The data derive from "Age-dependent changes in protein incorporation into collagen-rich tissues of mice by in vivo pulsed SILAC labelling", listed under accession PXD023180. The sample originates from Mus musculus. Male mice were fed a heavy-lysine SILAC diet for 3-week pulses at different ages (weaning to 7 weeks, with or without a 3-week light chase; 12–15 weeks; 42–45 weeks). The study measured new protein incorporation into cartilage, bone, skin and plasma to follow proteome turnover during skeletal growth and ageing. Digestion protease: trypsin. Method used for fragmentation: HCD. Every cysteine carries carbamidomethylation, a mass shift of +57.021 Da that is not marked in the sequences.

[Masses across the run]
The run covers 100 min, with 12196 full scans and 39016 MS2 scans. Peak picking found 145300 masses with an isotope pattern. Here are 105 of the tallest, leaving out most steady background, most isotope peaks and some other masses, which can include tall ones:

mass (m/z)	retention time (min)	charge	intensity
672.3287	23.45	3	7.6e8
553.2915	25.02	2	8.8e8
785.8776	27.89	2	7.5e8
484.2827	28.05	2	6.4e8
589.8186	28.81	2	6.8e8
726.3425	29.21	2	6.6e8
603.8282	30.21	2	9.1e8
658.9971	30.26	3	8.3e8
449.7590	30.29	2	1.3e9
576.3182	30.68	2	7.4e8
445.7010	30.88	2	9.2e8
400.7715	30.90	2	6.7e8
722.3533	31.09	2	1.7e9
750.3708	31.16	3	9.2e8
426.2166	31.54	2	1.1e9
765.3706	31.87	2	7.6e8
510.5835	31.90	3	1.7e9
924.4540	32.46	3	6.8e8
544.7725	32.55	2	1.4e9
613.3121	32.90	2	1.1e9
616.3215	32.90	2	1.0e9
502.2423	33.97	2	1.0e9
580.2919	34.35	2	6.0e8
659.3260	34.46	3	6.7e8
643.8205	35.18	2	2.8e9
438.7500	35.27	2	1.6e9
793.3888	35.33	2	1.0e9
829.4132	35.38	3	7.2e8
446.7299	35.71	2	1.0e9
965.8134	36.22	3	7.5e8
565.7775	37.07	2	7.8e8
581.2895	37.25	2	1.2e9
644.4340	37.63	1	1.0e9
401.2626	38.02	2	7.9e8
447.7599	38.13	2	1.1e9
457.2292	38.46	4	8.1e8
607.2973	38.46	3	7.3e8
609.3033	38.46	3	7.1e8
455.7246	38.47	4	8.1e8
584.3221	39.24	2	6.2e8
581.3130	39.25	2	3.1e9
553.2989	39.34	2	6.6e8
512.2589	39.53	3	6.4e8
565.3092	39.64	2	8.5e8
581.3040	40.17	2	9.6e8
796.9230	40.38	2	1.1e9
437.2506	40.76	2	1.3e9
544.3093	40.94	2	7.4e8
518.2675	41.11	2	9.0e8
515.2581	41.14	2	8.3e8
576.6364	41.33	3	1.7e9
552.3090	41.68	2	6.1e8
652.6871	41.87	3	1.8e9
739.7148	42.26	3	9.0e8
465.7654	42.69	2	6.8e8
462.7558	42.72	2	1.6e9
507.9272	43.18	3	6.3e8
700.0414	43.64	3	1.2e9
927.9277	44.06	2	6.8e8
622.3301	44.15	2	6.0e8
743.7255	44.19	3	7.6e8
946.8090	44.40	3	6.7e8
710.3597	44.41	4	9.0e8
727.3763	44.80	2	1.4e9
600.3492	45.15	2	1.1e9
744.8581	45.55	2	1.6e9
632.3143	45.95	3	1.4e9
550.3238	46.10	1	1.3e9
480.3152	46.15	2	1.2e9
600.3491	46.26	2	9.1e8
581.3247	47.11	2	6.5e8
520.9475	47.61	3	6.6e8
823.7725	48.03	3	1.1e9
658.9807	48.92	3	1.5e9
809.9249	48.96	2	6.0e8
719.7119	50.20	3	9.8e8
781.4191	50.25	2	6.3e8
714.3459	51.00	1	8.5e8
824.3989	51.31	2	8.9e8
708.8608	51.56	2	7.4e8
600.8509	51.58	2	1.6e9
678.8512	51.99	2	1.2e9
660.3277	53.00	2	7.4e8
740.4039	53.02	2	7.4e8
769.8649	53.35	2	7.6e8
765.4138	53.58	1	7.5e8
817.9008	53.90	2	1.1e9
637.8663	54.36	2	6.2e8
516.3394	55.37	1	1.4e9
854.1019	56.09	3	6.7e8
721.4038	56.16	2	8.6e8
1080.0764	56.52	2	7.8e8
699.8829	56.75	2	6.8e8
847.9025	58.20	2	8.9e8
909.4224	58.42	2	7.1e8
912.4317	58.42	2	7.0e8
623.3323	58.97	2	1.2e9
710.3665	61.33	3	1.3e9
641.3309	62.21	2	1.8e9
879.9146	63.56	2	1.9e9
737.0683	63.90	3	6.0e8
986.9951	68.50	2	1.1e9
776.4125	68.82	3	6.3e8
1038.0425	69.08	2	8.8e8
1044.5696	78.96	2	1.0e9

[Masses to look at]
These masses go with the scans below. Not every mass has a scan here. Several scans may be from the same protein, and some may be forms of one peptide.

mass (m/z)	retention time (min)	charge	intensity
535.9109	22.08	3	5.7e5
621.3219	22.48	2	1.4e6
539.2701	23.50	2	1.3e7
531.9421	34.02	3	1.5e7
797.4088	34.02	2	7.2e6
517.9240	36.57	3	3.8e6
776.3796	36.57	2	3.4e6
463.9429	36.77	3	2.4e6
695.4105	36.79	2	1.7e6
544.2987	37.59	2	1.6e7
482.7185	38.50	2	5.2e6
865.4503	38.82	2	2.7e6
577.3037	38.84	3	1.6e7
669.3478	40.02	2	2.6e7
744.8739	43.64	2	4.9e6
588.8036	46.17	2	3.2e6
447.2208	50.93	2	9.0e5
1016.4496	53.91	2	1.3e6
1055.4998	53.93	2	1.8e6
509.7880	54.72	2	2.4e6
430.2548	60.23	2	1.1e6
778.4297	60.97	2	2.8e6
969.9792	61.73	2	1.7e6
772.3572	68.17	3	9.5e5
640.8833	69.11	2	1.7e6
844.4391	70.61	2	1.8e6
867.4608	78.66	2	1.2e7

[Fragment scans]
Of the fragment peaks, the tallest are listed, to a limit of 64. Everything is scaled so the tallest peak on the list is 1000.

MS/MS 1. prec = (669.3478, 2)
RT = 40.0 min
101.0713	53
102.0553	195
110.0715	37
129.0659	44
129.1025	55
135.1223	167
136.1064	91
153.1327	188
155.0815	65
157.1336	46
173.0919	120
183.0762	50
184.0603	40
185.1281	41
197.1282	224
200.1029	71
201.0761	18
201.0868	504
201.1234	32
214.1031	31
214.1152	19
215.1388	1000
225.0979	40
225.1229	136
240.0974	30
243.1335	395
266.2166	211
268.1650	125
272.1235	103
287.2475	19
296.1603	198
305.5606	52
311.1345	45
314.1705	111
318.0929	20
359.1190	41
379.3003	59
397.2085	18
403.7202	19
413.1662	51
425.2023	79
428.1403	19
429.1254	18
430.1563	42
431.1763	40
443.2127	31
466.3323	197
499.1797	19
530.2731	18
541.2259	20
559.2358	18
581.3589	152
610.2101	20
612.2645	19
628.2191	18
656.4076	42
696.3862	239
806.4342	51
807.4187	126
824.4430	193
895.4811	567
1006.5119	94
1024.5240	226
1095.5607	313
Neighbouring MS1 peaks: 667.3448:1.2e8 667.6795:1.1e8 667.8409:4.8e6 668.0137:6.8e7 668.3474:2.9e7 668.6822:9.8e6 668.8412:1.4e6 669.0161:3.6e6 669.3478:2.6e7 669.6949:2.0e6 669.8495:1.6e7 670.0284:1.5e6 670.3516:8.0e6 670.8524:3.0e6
Potential peptides:
1) ELAEAQDDSILK[Label:13C(6)], 99%
From: ATP synthase F(0) complex subunit e, mitochondrial (Atp5me, Q06185)
Identified fragments:
101.0713,Q immonium
102.0553,a1
135.1223,y1-H2O
136.1064,y1-NH3
153.1327,y1
157.1336,internal LA-CO
173.0919,internal AE-CO
183.0762,internal AE-H2O
185.1281,internal LA
200.1029,internal AQ
201.0868,internal AE
201.1234,internal SI
215.1388,a2
225.1229,b2-H2O
243.1335,b2
266.2166,y2
272.1235,internal AEA
296.1603,b3-H2O
314.1705,b3
318.0929,internal DDS
359.1190,internal QDD
379.3003,y3
403.7202,y7-H2O^2+
425.2023,b4-H2O
430.1563,internal AQDD
431.1763,internal DDSI
443.2127,b4
466.3323,y4
581.3589,y5
696.3862,y6
806.4342,y7-H2O
807.4187,y7-NH3
824.4430,y7
895.4811,y8
1006.5119,y9-H2O
1024.5240,y9
1095.5607,y10

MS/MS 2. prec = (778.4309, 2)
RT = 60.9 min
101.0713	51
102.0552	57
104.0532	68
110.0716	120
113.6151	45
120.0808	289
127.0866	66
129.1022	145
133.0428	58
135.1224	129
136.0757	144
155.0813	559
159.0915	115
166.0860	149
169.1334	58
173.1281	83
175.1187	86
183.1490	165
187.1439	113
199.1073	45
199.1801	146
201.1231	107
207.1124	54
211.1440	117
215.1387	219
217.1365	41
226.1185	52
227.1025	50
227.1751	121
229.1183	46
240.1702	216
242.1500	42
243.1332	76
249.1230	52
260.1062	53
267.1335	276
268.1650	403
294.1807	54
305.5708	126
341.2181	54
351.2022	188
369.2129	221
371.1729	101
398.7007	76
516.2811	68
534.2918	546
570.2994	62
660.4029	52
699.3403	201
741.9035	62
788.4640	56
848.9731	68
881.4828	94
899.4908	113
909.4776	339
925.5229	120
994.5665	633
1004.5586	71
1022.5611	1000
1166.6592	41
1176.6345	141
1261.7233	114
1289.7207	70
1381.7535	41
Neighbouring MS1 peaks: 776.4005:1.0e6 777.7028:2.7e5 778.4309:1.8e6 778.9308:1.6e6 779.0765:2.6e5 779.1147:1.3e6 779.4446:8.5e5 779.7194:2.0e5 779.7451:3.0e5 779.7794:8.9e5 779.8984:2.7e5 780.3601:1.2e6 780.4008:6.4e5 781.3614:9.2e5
Potential peptides:
1) RQGVEEPLLPGITF, 99%
From: Phosphate-regulating neutral endopeptidase PHEX (Phex, P70669)
Identified fragments:
101.0713,Q immonium
102.0552,E immonium
120.0808,F immonium
166.0860,y1
249.1230,y2-H2O
267.1335,y2
268.1650,internal LPG
369.2129,internal PGIT
398.7007,b7^2+
516.2811,y5-H2O
534.2918,y5
570.2994,b5
699.3403,b6
881.4828,a8
909.4776,b8
994.5665,a9
1004.5586,b9-H2O
1022.5611,b9
1176.6345,b11
1261.7233,a12
1289.7207,b12

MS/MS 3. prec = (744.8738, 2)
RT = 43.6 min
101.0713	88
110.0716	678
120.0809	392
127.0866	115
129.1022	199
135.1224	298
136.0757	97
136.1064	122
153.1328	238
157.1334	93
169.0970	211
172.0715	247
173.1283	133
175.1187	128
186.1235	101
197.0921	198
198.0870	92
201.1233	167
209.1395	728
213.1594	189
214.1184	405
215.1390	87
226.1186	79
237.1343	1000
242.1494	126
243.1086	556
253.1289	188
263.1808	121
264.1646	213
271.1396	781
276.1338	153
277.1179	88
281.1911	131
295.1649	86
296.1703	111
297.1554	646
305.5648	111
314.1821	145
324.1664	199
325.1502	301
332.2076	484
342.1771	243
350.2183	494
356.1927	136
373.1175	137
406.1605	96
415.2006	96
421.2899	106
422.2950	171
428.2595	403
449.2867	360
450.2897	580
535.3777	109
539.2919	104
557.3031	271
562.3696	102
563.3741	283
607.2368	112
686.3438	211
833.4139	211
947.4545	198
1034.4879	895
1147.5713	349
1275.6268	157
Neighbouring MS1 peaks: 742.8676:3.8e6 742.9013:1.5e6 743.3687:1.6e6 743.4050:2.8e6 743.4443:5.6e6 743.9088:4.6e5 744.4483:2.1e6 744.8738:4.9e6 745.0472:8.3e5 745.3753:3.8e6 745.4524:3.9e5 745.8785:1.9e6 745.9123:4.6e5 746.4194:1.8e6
Potential peptides:
1) VNGAISNFEEFQK[Label:13C(6)], 99%
From: Phosphate-regulating neutral endopeptidase PHEX (Phex, P70669)
Identified fragments:
101.0713,Q immonium
120.0809,F immonium
135.1224,y1-H2O
136.1064,y1-NH3
153.1328,y1
186.1235,a2
197.0921,b2-NH3
214.1184,b2
242.1494,internal GAI
243.1086,internal NGA
253.1289,b3-H2O
263.1808,y2-H2O
264.1646,y2-NH3
271.1396,b3
281.1911,y2
314.1821,a4
324.1664,b4-H2O
325.1502,b4-NH3
342.1771,b4
356.1927,internal NGAI
406.1605,internal FEE
428.2595,y3
539.2919,y4-H2O
557.3031,y4
686.3438,y5
833.4139,y6
947.4545,y7
1034.4879,y8
1147.5713,y9
1275.6268,y11

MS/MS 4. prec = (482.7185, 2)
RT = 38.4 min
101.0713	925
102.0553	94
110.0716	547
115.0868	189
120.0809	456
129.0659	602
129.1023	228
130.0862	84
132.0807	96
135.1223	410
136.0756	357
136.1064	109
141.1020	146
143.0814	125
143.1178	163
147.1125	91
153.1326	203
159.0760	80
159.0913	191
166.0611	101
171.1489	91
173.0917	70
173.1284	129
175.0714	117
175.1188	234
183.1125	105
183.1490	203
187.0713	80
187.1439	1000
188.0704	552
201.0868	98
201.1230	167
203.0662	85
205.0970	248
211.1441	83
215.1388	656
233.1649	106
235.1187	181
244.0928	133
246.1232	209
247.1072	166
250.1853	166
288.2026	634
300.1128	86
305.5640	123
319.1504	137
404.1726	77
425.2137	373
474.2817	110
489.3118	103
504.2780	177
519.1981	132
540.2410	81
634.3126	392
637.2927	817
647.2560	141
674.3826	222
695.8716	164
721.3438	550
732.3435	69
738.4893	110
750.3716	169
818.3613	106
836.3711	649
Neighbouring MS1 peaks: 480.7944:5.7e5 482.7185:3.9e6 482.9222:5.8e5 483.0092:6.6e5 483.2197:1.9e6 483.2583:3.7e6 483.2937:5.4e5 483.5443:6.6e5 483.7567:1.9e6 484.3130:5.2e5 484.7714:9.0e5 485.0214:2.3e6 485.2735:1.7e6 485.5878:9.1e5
Potential peptides:
1) GADSCRLW, 99%
From: Phosphate-regulating neutral endopeptidase PHEX (Phex, P70669)
Identified fragments:
101.0713,a2
129.0659,b2
159.0913,W immonium
205.0970,y1
244.0928,b3
404.1726,internal SCR
474.2817,y3
519.1981,internal DSCR
634.3126,y4
647.2560,b6
721.3438,y5
818.3613,y6-H2O
836.3711,y6

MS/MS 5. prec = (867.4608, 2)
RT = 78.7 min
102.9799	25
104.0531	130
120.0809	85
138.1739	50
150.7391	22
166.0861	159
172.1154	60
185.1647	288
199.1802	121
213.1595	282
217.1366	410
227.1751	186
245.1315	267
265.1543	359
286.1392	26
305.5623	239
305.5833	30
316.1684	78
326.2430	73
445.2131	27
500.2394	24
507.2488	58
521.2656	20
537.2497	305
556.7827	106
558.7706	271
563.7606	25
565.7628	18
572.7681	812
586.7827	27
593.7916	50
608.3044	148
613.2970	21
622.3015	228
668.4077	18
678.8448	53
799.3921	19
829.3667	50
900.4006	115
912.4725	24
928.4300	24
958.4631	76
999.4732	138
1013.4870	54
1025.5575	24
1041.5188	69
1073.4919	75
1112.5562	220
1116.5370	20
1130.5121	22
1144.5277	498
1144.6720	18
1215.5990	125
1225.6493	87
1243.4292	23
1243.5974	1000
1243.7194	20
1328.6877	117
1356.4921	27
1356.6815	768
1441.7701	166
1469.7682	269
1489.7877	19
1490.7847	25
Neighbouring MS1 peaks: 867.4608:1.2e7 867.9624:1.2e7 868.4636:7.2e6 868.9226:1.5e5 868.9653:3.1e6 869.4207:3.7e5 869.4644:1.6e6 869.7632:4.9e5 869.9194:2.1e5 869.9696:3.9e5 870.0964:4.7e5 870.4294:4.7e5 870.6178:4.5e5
Potential peptides:
1) MLAEDELRDAVLLVF, 99%
From: ADP-ribosylation factor 1 (Arf1, P84078) (or a close relative)
Identified fragments:
104.0531,M immonium
120.0809,F immonium
166.0861,y1
185.1647,internal VL-CO
199.1802,internal LL-CO
213.1595,internal VL
217.1366,a2
227.1751,internal LL
245.1315,b2
265.1543,y2
286.1392,internal DAV
316.1684,b3
326.2430,internal VLL
445.2131,b4
537.2497,b9^2+
563.7606,b10-H2O^2+
572.7681,b10^2+
613.2970,b11-H2O^2+
622.3015,b11^2+
678.8448,b12^2+
958.4631,b8
1073.4919,b9
1116.5370,a10
1144.5277,b10
1215.5990,a11
1243.5974,b11
1328.6877,a12
1356.6815,b12
1441.7701,a13
1469.7682,b13
1489.7877,y13
1490.7847,y13 M+1

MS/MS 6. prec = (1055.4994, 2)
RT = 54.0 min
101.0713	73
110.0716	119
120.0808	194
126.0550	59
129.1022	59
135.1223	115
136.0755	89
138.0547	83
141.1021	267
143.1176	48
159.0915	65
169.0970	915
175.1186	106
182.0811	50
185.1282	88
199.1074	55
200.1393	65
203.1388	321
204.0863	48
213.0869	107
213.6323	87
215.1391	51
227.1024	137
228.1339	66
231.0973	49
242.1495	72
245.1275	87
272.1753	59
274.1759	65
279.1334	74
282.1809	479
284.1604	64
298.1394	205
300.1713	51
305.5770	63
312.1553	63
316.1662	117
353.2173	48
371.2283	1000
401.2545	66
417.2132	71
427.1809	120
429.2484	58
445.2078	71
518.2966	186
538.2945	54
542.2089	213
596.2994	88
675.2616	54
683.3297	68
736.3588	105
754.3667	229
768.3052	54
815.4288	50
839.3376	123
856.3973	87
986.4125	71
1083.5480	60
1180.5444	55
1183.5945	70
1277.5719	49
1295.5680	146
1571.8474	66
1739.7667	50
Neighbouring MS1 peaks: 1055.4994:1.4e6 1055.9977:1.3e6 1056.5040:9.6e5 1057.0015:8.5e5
Potential peptides:
1) TDK[Label:13C(6)]SSASAPDVDDPEAFPALA, 90%
From: SERPINE1 mRNA-binding protein 1 (Serbp1, Q9CY58)
Identified fragments:
120.0808,F immonium
185.1282,y2-H2O
203.1388,y2
274.1759,y3
282.1809,internal PAL
298.1394,internal PEA
312.1553,internal PDV
316.1662,internal AFP
353.2173,y4-H2O
371.2283,y4
427.1809,internal PDVD
429.2484,internal FPAL
445.2078,internal PEAF
518.2966,y5
542.2089,internal PDVDD
596.2994,b6
683.3297,b7
736.3588,b8-H2O
754.3667,b8
815.4288,y8
1180.5444,b12
1295.5680,b13
1739.7667,b17

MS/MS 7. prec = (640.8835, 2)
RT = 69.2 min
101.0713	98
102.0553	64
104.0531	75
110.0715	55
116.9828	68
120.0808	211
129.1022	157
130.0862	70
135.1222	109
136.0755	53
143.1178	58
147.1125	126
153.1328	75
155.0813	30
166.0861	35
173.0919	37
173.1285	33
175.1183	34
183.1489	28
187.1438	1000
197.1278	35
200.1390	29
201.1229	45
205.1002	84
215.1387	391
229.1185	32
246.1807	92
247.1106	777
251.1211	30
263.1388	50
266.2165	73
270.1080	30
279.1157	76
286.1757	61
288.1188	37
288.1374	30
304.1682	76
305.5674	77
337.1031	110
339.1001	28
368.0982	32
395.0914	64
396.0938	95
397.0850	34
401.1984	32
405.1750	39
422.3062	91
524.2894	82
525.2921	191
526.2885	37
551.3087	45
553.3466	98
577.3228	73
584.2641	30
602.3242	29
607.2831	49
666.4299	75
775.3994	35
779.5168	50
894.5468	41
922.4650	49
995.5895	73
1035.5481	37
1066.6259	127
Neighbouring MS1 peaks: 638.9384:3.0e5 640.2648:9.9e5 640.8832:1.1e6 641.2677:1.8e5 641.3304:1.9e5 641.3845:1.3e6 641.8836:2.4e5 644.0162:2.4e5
Potential peptides:
1) TLATDILMGVLK[Label:13C(6)], 99%
From: ATP-dependent RNA helicase DHX15 (Dhx15, O35286)
Identified fragments:
104.0531,M immonium
135.1222,y1-H2O
153.1328,y1
187.1438,a2
197.1278,b2-H2O
215.1387,b2
266.2165,y2
270.1080,internal ATD-H2O
286.1757,b3
288.1188,internal ATD
288.1374,internal MGV
422.3062,y4
553.3466,y5
666.4299,y6
779.5168,y7
894.5468,y8
995.5895,y9
1066.6259,y10

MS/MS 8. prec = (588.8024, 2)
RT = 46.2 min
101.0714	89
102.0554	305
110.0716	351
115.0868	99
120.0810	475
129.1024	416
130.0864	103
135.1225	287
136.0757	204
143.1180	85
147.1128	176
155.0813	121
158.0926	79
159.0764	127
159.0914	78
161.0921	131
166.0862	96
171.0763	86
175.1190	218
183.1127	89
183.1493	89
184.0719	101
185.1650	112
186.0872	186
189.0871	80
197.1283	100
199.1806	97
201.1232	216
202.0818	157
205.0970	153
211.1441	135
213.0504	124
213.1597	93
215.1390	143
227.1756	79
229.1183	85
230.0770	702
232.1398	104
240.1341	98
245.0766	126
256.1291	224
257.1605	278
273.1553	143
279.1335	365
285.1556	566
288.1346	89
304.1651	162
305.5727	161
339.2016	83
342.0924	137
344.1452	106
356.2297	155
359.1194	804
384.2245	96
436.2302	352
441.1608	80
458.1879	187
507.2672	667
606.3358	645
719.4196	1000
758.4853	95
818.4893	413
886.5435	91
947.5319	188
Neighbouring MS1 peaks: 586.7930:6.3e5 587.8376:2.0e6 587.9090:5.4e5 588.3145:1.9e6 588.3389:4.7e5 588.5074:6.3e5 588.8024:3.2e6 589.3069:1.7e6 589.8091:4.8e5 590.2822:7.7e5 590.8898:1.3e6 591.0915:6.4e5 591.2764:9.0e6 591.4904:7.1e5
Potential peptides:
1) NDEVLVAGFGR, 99%
From: Small ribosomal subunit protein uS12 (Rps23, P62267)
Identified fragments:
102.0554,E immonium
120.0810,F immonium
158.0926,y1-NH3
175.1190,y1
185.1650,internal VL-CO
201.1232,internal EV-CO
202.0818,a2
205.0970,internal GF
213.0504,b2-NH3
213.1597,internal VL
229.1183,internal EV
230.0770,b2
232.1398,y2
245.0766,internal DE
342.0924,b3-NH3
344.1452,internal DEV
359.1194,b3
436.2302,y4
441.1608,b4-NH3
458.1879,b4
507.2672,y5
606.3358,y6
719.4196,y7
818.4893,y8
947.5319,y9

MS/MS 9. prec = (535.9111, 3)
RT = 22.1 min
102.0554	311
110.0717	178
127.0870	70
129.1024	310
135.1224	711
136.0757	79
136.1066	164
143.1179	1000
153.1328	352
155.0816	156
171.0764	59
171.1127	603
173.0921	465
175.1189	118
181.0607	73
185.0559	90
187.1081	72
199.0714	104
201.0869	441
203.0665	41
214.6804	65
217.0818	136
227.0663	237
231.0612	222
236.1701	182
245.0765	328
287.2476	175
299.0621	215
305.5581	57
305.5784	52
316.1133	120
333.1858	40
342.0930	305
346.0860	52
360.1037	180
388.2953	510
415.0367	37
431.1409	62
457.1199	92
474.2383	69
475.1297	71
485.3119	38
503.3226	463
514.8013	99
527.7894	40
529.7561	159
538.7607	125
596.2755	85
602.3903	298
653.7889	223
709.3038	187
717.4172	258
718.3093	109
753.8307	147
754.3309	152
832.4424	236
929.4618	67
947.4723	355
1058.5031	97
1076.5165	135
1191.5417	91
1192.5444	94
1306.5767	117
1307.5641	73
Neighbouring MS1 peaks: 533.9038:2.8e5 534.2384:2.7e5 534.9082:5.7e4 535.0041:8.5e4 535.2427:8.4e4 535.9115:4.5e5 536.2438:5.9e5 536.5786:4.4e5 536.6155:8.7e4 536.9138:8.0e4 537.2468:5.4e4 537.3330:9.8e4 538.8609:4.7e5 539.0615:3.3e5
Potential peptides:
1) VAEDDEDDDVDTK[Label:13C(6)]K[Label:13C(6)], 99%
From: Prothymosin alpha (Ptma, P26350)
Identified fragments:
102.0554,E immonium
135.1224,y1-H2O
136.1066,y1-NH3
143.1179,a2
153.1328,y1
171.1127,b2
173.0921,internal AE-CO
199.0714,internal DT-H2O
201.0869,internal AE
203.0665,internal DD-CO
217.0818,internal DT
227.0663,internal ED-H2O
231.0612,internal DD
236.1701,internal TK[Label:13C(6)]
245.0765,internal ED
287.2476,y2
316.1133,internal AED
342.0930,internal EDD-H2O
346.0860,internal DDD
360.1037,internal EDD
388.2953,y3
431.1409,internal AEDD
474.2383,y8^2+
475.1297,internal DDED
485.3119,y4-H2O
503.3226,y4
529.7561,y9-H2O^2+
538.7607,y9^2+
596.2755,y10^2+
602.3903,y5
653.7889,y11^2+
709.3038,y12-H2O^2+
717.4172,y6
718.3093,y12^2+
753.8307,y13^2+
754.3309,y13^2+ M+1
832.4424,y7
929.4618,y8-H2O
947.4723,y8
1058.5031,y9-H2O
1076.5165,y9
1191.5417,y10
1192.5444,y10 M+1
1306.5767,y11

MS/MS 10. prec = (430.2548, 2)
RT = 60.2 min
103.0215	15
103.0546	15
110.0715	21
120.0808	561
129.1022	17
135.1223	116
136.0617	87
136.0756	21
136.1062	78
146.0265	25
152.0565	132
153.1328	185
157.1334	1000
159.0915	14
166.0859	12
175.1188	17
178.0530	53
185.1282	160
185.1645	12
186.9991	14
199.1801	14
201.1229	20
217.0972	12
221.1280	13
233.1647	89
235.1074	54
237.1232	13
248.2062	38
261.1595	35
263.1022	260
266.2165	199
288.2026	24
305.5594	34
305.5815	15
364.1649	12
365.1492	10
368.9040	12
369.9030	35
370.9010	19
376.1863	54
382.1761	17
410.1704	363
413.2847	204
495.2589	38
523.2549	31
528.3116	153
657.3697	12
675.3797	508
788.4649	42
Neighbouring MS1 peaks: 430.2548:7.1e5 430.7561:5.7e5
Potential peptides:
1) ALFDFLK[Label:13C(6)], 99%
From: Voltage-dependent L-type calcium channel subunit beta-1 (Cacnb1, Q8R3Z5) (or a close relative)
Identified fragments:
120.0808,F immonium
135.1223,y1-H2O
136.1062,y1-NH3
153.1328,y1
157.1334,a2
185.1282,b2
233.1647,internal LF-CO
235.1074,internal FD-CO
248.2062,y2-H2O
261.1595,internal LF
263.1022,internal FD
266.2165,y2
376.1863,internal LFD
410.1704,internal FDF
413.2847,y3
523.2549,internal LFDF
528.3116,y4
657.3697,y5-H2O
675.3797,y5
788.4649,y6

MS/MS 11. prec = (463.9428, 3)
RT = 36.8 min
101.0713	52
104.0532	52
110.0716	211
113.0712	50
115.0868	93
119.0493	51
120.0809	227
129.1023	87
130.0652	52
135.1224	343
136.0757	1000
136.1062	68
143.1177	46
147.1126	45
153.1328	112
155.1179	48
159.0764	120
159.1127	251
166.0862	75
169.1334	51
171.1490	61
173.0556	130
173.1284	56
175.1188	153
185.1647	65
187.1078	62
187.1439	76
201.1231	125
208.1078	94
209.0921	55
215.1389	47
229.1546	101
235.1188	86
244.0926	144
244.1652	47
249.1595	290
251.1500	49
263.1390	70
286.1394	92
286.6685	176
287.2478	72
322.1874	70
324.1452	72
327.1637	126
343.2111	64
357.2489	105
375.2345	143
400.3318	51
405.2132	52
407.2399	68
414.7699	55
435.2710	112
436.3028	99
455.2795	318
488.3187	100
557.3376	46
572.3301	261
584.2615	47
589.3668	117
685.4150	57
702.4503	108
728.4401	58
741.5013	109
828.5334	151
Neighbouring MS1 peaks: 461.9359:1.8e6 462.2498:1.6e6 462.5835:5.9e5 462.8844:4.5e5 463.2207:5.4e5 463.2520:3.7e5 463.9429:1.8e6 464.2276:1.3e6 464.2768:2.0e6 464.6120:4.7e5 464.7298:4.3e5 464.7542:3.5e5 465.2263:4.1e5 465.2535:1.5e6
Potential peptides:
1) YLGDLSGGQVLK[Label:13C(6)]K[Label:13C(6)], 85%
From: Heme oxygenase 1 (Hmox1, P14901)
Identified fragments:
101.0713,Q immonium
135.1224,y1-H2O
136.0757,Y immonium
136.1062,y1-NH3
153.1328,y1
249.1595,a2
286.1394,internal LGD
287.2478,y2
400.3318,y3
414.7699,y8^2+
557.3376,y11^2+
741.5013,y7
828.5334,y8

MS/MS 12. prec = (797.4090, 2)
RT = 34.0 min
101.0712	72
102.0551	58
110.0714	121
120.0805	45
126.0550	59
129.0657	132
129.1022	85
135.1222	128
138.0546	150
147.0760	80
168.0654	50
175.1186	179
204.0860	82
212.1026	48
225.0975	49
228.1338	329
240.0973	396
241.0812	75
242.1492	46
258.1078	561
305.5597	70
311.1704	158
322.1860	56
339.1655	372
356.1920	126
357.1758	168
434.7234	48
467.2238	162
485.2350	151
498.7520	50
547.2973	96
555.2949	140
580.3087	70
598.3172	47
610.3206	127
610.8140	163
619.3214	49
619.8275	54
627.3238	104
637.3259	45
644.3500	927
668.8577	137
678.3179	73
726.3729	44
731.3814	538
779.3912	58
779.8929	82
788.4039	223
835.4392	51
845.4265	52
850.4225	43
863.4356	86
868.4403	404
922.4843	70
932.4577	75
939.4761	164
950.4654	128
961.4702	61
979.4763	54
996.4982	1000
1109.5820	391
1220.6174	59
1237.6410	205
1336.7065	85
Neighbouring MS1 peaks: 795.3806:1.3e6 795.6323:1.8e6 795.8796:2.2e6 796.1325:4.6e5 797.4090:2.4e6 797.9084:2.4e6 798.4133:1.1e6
Potential peptides:
1) EQVQIGAHSPPQFR, 99%
From: Phosphate-regulating neutral endopeptidase PHEX (Phex, P70669)
Identified fragments:
101.0712,Q immonium
102.0551,a1
110.0714,H immonium
120.0805,F immonium
129.0657,internal GA
175.1186,y1
225.0975,internal HS
228.1338,internal QV
240.0973,b2-H2O
241.0812,b2-NH3
242.1492,internal QI
258.1078,b2
322.1860,y2
339.1655,b3-H2O
356.1920,internal QVQ
357.1758,b3
434.7234,y7^2+
467.2238,b4-H2O
485.2350,b4
498.7520,y9^2+
547.2973,y4
555.2949,y10^2+
580.3087,b5-H2O
598.3172,b5
610.3206,y11-H2O^2+
610.8140,y11-NH3^2+
619.3214,y11^2+
619.8275,y11^2+ M+1
627.3238,y5-NH3
637.3259,b6-H2O
644.3500,y5
668.8577,y12^2+
726.3729,b7
731.3814,y6
788.4039,p-H2O^2+
835.4392,a8
845.4265,b8-H2O
850.4225,y7-H2O
863.4356,b8
868.4403,y7
932.4577,b9-H2O
939.4761,y8
950.4654,b9
979.4763,y9-NH3
996.4982,y9
1109.5820,y10
1220.6174,y11-NH3
1237.6410,y11
1336.7065,y12

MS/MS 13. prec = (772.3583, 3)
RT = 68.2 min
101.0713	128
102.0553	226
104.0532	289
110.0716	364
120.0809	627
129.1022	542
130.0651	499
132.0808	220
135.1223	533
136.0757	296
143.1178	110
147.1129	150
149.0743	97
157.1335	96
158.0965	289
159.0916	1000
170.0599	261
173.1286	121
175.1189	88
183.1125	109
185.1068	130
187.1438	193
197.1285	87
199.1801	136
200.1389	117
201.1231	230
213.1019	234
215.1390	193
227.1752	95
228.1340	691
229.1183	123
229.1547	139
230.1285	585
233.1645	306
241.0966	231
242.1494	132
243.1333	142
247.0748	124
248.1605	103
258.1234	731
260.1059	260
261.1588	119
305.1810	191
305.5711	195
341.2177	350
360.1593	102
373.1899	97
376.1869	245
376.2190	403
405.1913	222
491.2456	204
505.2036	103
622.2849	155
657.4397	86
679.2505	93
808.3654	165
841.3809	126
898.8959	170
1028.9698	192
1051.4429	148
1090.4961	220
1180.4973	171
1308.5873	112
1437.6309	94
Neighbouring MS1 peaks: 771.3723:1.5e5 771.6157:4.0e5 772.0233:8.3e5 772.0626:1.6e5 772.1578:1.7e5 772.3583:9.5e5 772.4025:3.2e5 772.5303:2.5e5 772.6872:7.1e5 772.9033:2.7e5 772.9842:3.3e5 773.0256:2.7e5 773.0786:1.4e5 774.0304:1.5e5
Potential peptides:
1) WAFIDMLEKENEWMDAGTK with an M+1 precursor, 99%
From: Phosphate-regulating neutral endopeptidase PHEX (Phex, P70669)
Identified fragments:
102.0553,E immonium
104.0532,M immonium
120.0809,F immonium
129.1022,y1-H2O
147.1129,y1
159.0916,W immonium
230.1285,a2
248.1605,y2
258.1234,b2
305.1810,y3
360.1593,internal IDM
376.1869,internal FID
376.2190,y4
405.1913,b3
491.2456,y5
622.2849,y6
808.3654,y7
841.3809,y14^2+
898.8959,y15^2+
1028.9698,y17^2+
1051.4429,y9
1180.4973,y10
1308.5873,y11
1437.6309,y12

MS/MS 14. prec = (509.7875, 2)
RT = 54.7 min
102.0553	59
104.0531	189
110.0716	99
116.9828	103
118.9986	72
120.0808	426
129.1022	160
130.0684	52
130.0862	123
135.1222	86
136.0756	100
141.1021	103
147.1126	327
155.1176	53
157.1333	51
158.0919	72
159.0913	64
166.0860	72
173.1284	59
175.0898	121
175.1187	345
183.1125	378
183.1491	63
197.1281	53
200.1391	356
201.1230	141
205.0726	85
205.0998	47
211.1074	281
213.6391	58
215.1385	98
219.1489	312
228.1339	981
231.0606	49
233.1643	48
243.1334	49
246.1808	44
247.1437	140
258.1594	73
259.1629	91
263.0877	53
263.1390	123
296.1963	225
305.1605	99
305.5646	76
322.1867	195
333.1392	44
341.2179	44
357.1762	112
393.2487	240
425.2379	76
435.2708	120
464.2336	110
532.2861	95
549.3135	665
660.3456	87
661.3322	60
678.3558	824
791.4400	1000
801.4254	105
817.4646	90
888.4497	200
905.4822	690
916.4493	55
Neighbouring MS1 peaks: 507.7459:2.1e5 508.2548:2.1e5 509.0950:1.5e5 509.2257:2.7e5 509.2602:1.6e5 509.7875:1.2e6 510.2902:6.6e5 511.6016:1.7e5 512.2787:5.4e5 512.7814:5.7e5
Potential peptides:
1) INIENLFR, 99%
From: Protein S100-A8 (S100a8, P27005)
Identified fragments:
102.0553,E immonium
120.0808,F immonium
158.0919,y1-NH3
175.1187,y1
200.1391,a2
211.1074,b2-NH3
215.1385,internal IE-CO
228.1339,b2
243.1334,internal IE
305.1605,y2-NH3
322.1867,y2
341.2179,b3
357.1762,internal NIE
435.2708,y3
532.2861,y4-NH3
549.3135,y4
660.3456,y5-H2O
661.3322,y5-NH3
678.3558,y5
791.4400,y6
888.4497,y7-NH3
905.4822,y7

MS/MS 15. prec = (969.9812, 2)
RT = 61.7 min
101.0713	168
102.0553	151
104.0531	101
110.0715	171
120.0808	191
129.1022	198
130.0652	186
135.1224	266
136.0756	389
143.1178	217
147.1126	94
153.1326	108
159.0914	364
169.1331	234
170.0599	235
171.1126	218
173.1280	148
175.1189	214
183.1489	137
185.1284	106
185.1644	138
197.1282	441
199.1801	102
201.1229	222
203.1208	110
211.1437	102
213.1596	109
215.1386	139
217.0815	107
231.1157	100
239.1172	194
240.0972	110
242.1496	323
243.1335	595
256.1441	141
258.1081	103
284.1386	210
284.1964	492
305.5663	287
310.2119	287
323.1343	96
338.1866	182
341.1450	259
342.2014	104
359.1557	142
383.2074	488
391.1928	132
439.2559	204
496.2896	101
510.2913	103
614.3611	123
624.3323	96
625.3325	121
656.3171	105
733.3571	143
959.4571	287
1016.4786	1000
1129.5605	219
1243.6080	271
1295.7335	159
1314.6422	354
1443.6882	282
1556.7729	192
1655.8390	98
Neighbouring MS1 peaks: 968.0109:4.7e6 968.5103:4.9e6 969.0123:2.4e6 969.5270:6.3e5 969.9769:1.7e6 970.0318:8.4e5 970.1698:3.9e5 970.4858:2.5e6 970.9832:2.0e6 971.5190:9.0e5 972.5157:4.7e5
Potential peptides:
1) WPVLEANIGPEGVWSER, 90%
From: Phosphate-regulating neutral endopeptidase PHEX (Phex, P70669)
Identified fragments:
102.0553,E immonium
159.0914,W immonium
175.1189,y1
256.1441,a2
284.1386,b2
310.2119,internal PVL
341.1450,internal GPEG
342.2014,internal VLE
383.2074,b3
391.1928,y3
439.2559,internal PVLE
496.2896,b4
510.2913,internal PVLEA
624.3323,internal PVLEAN
625.3325,b5
733.3571,y6
959.4571,y8
1016.4786,y9
1129.5605,y10
1243.6080,y11
1314.6422,y12
1443.6882,y13
1556.7729,y14
1655.8390,y15

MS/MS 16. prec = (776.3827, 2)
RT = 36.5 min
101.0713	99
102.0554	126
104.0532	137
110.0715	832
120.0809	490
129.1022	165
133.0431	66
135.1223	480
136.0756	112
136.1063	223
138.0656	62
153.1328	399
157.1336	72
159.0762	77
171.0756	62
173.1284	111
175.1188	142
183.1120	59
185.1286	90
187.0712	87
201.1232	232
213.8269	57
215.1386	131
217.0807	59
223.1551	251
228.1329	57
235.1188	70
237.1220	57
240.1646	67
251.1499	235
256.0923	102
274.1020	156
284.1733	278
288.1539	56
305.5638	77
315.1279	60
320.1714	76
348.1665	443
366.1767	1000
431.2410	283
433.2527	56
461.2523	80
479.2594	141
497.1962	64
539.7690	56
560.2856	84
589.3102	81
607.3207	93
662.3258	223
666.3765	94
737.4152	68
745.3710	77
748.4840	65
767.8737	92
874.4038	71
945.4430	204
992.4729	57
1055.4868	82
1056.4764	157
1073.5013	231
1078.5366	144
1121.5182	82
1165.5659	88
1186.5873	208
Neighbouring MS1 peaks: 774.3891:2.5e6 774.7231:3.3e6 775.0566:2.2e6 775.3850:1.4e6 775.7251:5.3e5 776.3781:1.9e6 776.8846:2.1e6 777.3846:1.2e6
Potential peptides:
1) EVHIQAENAEFMK[Label:13C(6)], 99%
From: Heme oxygenase 1 (Hmox1, P14901)
Identified fragments:
101.0713,Q immonium
102.0554,a1
104.0532,M immonium
110.0715,H immonium
120.0809,F immonium
135.1223,y1-H2O
136.1063,y1-NH3
153.1328,y1
201.1232,a2
223.1551,internal HI-CO
251.1499,internal HI
284.1733,y2
315.1279,internal AEN
348.1665,b3-H2O
366.1767,b3
431.2410,y3
461.2523,b4-H2O
479.2594,b4
560.2856,y4
589.3102,b5-H2O
607.3207,b5
662.3258,y11^2+
745.3710,y6
767.8737,p-NH3^2+
874.4038,y7
945.4430,y8
992.4729,b9
1055.4868,y9-H2O
1056.4764,y9-NH3
1073.5013,y9
1121.5182,b10
1186.5873,y10

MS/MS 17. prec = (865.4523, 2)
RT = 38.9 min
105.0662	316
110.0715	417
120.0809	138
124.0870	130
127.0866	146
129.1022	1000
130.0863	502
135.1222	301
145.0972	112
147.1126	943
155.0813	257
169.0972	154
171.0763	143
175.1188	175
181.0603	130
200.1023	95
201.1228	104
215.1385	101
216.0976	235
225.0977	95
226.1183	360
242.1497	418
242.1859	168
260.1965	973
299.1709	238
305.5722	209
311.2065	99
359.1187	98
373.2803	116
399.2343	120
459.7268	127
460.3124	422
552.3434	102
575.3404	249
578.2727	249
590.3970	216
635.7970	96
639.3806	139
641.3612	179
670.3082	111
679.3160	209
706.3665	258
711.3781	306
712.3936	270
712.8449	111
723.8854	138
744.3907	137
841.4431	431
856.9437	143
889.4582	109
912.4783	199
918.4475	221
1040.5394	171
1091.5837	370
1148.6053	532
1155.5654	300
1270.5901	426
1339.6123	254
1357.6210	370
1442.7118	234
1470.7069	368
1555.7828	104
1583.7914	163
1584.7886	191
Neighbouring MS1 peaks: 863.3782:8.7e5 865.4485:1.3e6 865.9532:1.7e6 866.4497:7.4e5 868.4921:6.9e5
Potential peptides:
1) IERELAEAQDDSILK, 99%
From: ATP synthase F(0) complex subunit e, mitochondrial (Atp5me, Q06185)
Identified fragments:
129.1022,y1-H2O
130.0863,y1-NH3
147.1126,y1
200.1023,internal AQ
201.1228,internal SI
215.1385,a2
242.1859,y2-H2O
260.1965,y2
359.1187,internal QDD
373.2803,y3
399.2343,b3
460.3124,y4
575.3404,y5
635.7970,b11^2+
641.3612,b5
670.3082,b12-H2O^2+
679.3160,b12^2+
712.3936,b6
744.3907,y13^2+
841.4431,b7
856.9437,p-NH3^2+
889.4582,y8
912.4783,b8
1040.5394,b9
1155.5654,b10
1270.5901,b11
1339.6123,b12-H2O
1357.6210,b12
1442.7118,a13
1470.7069,b13
1583.7914,b14
1584.7886,b14 M+1

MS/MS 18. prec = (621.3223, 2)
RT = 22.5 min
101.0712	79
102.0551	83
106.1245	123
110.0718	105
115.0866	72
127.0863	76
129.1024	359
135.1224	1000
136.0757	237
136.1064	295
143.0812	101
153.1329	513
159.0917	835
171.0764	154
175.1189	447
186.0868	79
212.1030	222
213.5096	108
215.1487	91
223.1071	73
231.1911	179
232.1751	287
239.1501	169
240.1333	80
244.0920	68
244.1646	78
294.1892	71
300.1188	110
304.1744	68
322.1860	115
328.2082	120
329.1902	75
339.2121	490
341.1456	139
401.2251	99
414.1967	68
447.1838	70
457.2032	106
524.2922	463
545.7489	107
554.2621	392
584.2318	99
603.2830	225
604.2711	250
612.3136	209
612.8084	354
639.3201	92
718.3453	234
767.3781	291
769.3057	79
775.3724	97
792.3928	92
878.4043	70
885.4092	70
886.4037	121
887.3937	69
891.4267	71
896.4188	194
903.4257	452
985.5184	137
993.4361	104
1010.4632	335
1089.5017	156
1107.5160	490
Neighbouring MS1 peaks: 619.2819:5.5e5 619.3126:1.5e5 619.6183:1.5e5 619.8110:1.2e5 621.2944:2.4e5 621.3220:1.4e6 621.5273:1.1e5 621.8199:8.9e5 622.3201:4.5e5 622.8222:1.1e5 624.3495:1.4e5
Potential peptides:
1) K[Label:13C(6)]PNEGADGQWK[Label:13C(6)], 99%
From: SERPINE1 mRNA-binding protein 1 (Serbp1, Q9CY58)
Identified fragments:
101.0712,Q immonium
102.0551,E immonium
135.1224,y1-H2O
136.1064,y1-NH3
153.1329,y1
159.0917,W immonium
186.0868,internal GQ
212.1030,internal PN
215.1487,b2-NH3
232.1751,b2
244.0920,internal NE
322.1860,y2-NH3
328.2082,b3-H2O
329.1902,b3-NH3
339.2121,y2
341.1456,internal PNE
524.2922,y4
545.7489,y10-NH3^2+
554.2621,y10^2+
584.2318,internal PNEGAD
612.3136,p-H2O^2+
612.8084,p-NH3^2+
639.3201,y5
718.3453,b7
767.3781,y7
775.3724,b8
878.4043,y8-H2O
885.4092,b9-H2O
886.4037,b9-NH3
896.4188,y8
903.4257,b9
993.4361,y9-NH3
1010.4632,y9
1089.5017,b10
1107.5160,y10

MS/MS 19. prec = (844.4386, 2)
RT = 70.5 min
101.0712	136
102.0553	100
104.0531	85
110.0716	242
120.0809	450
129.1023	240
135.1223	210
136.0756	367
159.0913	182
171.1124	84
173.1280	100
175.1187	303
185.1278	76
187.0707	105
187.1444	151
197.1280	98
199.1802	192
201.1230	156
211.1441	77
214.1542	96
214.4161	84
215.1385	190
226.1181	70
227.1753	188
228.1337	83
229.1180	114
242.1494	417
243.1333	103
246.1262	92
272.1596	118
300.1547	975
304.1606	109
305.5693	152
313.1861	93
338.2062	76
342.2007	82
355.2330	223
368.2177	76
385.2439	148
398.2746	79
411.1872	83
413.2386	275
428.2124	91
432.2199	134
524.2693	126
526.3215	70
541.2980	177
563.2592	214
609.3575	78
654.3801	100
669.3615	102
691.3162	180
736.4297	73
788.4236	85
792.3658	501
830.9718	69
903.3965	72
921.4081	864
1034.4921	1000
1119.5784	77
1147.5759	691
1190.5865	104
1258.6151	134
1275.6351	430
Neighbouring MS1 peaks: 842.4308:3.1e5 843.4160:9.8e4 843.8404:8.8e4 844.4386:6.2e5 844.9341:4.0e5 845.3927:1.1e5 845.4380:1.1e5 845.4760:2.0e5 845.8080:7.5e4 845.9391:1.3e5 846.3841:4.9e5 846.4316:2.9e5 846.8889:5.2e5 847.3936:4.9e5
Potential peptides:
1) ADLLQLLETQMQER, 99%
From: NADPH oxidase 2 (Cybb, Q61093)
Identified fragments:
101.0712,Q immonium
102.0553,E immonium
104.0531,M immonium
175.1187,y1
187.0707,b2
199.1802,internal LL-CO
201.1230,internal DL-CO
214.1542,internal LQ-CO
215.1385,internal LE-CO
227.1753,internal LL
229.1180,internal DL
242.1494,internal LQ
243.1333,internal LE
272.1596,a3
300.1547,b3
304.1606,y2
342.2007,internal DLL
355.2330,internal LLQ
385.2439,a4
413.2386,b4
432.2199,y3
524.2693,b5-NH3
541.2980,b5
563.2592,y4
654.3801,b6
691.3162,y5
792.3658,y6
903.3965,y7-H2O
921.4081,y7
1034.4921,y8
1147.5759,y9
1258.6151,y10-NH3
1275.6351,y10

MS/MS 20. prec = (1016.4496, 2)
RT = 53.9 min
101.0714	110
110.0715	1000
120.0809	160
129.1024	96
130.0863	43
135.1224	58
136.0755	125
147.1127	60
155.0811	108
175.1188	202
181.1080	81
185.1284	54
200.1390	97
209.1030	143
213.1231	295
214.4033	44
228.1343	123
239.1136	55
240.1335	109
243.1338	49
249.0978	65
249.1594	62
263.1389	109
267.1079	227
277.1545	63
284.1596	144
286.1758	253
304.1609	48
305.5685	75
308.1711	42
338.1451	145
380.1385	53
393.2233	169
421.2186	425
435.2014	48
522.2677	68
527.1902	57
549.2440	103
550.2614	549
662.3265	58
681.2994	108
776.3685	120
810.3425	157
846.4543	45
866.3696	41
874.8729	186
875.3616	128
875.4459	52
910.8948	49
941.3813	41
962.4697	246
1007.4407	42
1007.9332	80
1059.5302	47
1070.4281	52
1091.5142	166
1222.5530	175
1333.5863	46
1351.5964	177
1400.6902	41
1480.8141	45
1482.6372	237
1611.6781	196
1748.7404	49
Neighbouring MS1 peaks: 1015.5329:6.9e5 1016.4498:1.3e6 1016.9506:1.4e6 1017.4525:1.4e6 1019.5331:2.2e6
Potential peptides:
1) [Acetyl]-AVAHEMEMESVNLNMER, 99%
From: Rhomboid-related protein 2 (Rhbdl2, A2AGA4)
Identified fragments:
110.0715,H immonium
175.1188,y1
181.1080,internal AH-CO
185.1284,a2
200.1390,internal NL-CO
209.1030,internal AH
213.1231,b2
228.1343,internal NL
239.1136,internal HE-CO
249.0978,internal HE-H2O
267.1079,internal HE
284.1596,b3
304.1609,y2
308.1711,internal VAH
338.1451,internal AHE
393.2233,a4
421.2186,b4
435.2014,y3
522.2677,a5
527.1902,internal HEME
549.2440,y4
550.2614,b5
662.3265,y5
681.2994,b6
776.3685,y6
810.3425,b7
874.8729,y14^2+
875.4459,y7
941.3813,b8
962.4697,y8
1007.4407,p-H2O^2+
1007.9332,p-NH3^2+
1070.4281,b9
1091.5142,y9
1222.5530,y10
1333.5863,y11-H2O
1351.5964,y11
1482.6372,y12
1611.6781,y13
1748.7404,y14

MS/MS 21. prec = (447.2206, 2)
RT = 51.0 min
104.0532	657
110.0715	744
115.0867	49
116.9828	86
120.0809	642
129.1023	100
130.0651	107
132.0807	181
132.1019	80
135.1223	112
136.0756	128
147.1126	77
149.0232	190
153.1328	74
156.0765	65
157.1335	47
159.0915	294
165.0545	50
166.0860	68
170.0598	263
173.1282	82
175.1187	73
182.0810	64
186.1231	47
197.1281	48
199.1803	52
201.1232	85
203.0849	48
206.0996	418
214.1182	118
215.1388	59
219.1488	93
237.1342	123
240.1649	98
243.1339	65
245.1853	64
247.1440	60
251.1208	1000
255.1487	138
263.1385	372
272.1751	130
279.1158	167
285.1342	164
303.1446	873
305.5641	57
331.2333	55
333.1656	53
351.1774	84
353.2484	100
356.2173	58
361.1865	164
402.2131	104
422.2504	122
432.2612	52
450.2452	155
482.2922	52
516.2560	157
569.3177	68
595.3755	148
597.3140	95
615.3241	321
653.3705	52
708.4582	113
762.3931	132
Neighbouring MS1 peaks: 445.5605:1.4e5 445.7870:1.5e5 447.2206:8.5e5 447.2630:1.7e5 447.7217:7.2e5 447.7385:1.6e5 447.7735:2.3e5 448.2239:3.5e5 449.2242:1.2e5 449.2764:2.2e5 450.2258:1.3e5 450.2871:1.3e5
Potential peptides:
1) MFVNVHF, 99%
From: Phosphate-regulating neutral endopeptidase PHEX (Phex, P70669)
Identified fragments:
104.0532,M immonium
110.0715,H immonium
120.0809,F immonium
166.0860,y1
186.1231,internal VN-CO
214.1182,internal VN
219.1488,internal FV-CO
237.1342,internal VH
247.1440,internal FV
251.1208,a2
279.1158,b2
285.1342,y2-H2O
303.1446,y2
351.1774,internal NVH
361.1865,internal FVN
402.2131,y3
450.2452,internal VNVH
516.2560,y4
615.3241,y5
762.3931,y6

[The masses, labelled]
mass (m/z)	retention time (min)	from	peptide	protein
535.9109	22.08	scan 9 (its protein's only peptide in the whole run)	VAEDDEDDDVDTK[Label:13C(6)]K[Label:13C(6)]	Ptma (rests on one peptide)
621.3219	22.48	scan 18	K[Label:13C(6)]PNEGADGQWK[Label:13C(6)]	Serbp1
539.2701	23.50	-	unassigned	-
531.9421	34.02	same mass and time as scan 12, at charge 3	EQVQIGAHSPPQFR	Phex
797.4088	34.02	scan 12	EQVQIGAHSPPQFR	Phex
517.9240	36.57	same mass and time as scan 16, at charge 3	EVHIQAENAEFMK[Label:13C(6)]	Hmox1
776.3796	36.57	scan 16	EVHIQAENAEFMK[Label:13C(6)]	Hmox1
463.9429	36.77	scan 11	YLGDLSGGQVLK[Label:13C(6)]K[Label:13C(6)]	Hmox1
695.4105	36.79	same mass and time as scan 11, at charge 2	YLGDLSGGQVLK[Label:13C(6)]K[Label:13C(6)]	Hmox1
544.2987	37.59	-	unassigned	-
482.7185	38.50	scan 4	GADSCRLW	Phex
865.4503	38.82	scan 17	IERELAEAQDDSILK	Atp5me
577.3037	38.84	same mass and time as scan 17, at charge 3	IERELAEAQDDSILK	Atp5me
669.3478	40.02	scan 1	ELAEAQDDSILK[Label:13C(6)]	Atp5me
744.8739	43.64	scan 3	VNGAISNFEEFQK[Label:13C(6)]	Phex
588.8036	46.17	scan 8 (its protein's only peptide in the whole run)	NDEVLVAGFGR	Rps23 (rests on one peptide)
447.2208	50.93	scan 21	MFVNVHF	Phex
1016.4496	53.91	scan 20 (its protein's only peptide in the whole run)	[Acetyl]-AVAHEMEMESVNLNMER	Rhbdl2 (rests on one peptide)
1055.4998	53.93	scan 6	TDK[Label:13C(6)]SSASAPDVDDPEAFPALA	Serbp1
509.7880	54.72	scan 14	INIENLFR	S100a8
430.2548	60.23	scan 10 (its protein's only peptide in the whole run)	ALFDFLK[Label:13C(6)]	Cacnb1 (or a close relative) (rests on one peptide)
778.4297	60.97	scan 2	RQGVEEPLLPGITF	Phex
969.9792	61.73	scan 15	WPVLEANIGPEGVWSER	Phex
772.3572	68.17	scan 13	WAFIDMLEKENEWMDAGTK with an M+1 precursor	Phex
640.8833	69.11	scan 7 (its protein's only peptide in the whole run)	TLATDILMGVLK[Label:13C(6)]	Dhx15 (rests on one peptide)
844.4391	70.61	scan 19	ADLLQLLETQMQER	Cybb
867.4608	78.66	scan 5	MLAEDELRDAVLLVF	Arf1 (or a close relative)

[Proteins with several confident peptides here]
- Scans 1 and 17: 2 peptides of ATP synthase F(0) complex subunit e, mitochondrial (Atp5me, Q06185). These scans cover residues 57-71 of its 71 residues.
- Scans 2, 3, 4, 12, 13, 15 and 21: 7 peptides of Phosphate-regulating neutral endopeptidase PHEX (Phex, P70669). These scans cover residues 167-183, 421-427, 444-462, 665-678, 703-729 and 742-749 of its 749 residues.
- Scans 6 and 18: 2 peptides of SERPINE1 mRNA-binding protein 1 (Serbp1, Q9CY58). These scans cover residues 309-319 and 387-407 of its 407 residues.
- Scans 11 and 16: 2 peptides of Heme oxygenase 1 (Hmox1, P14901). These scans cover residues 23-35 and 137-149 of its 289 residues.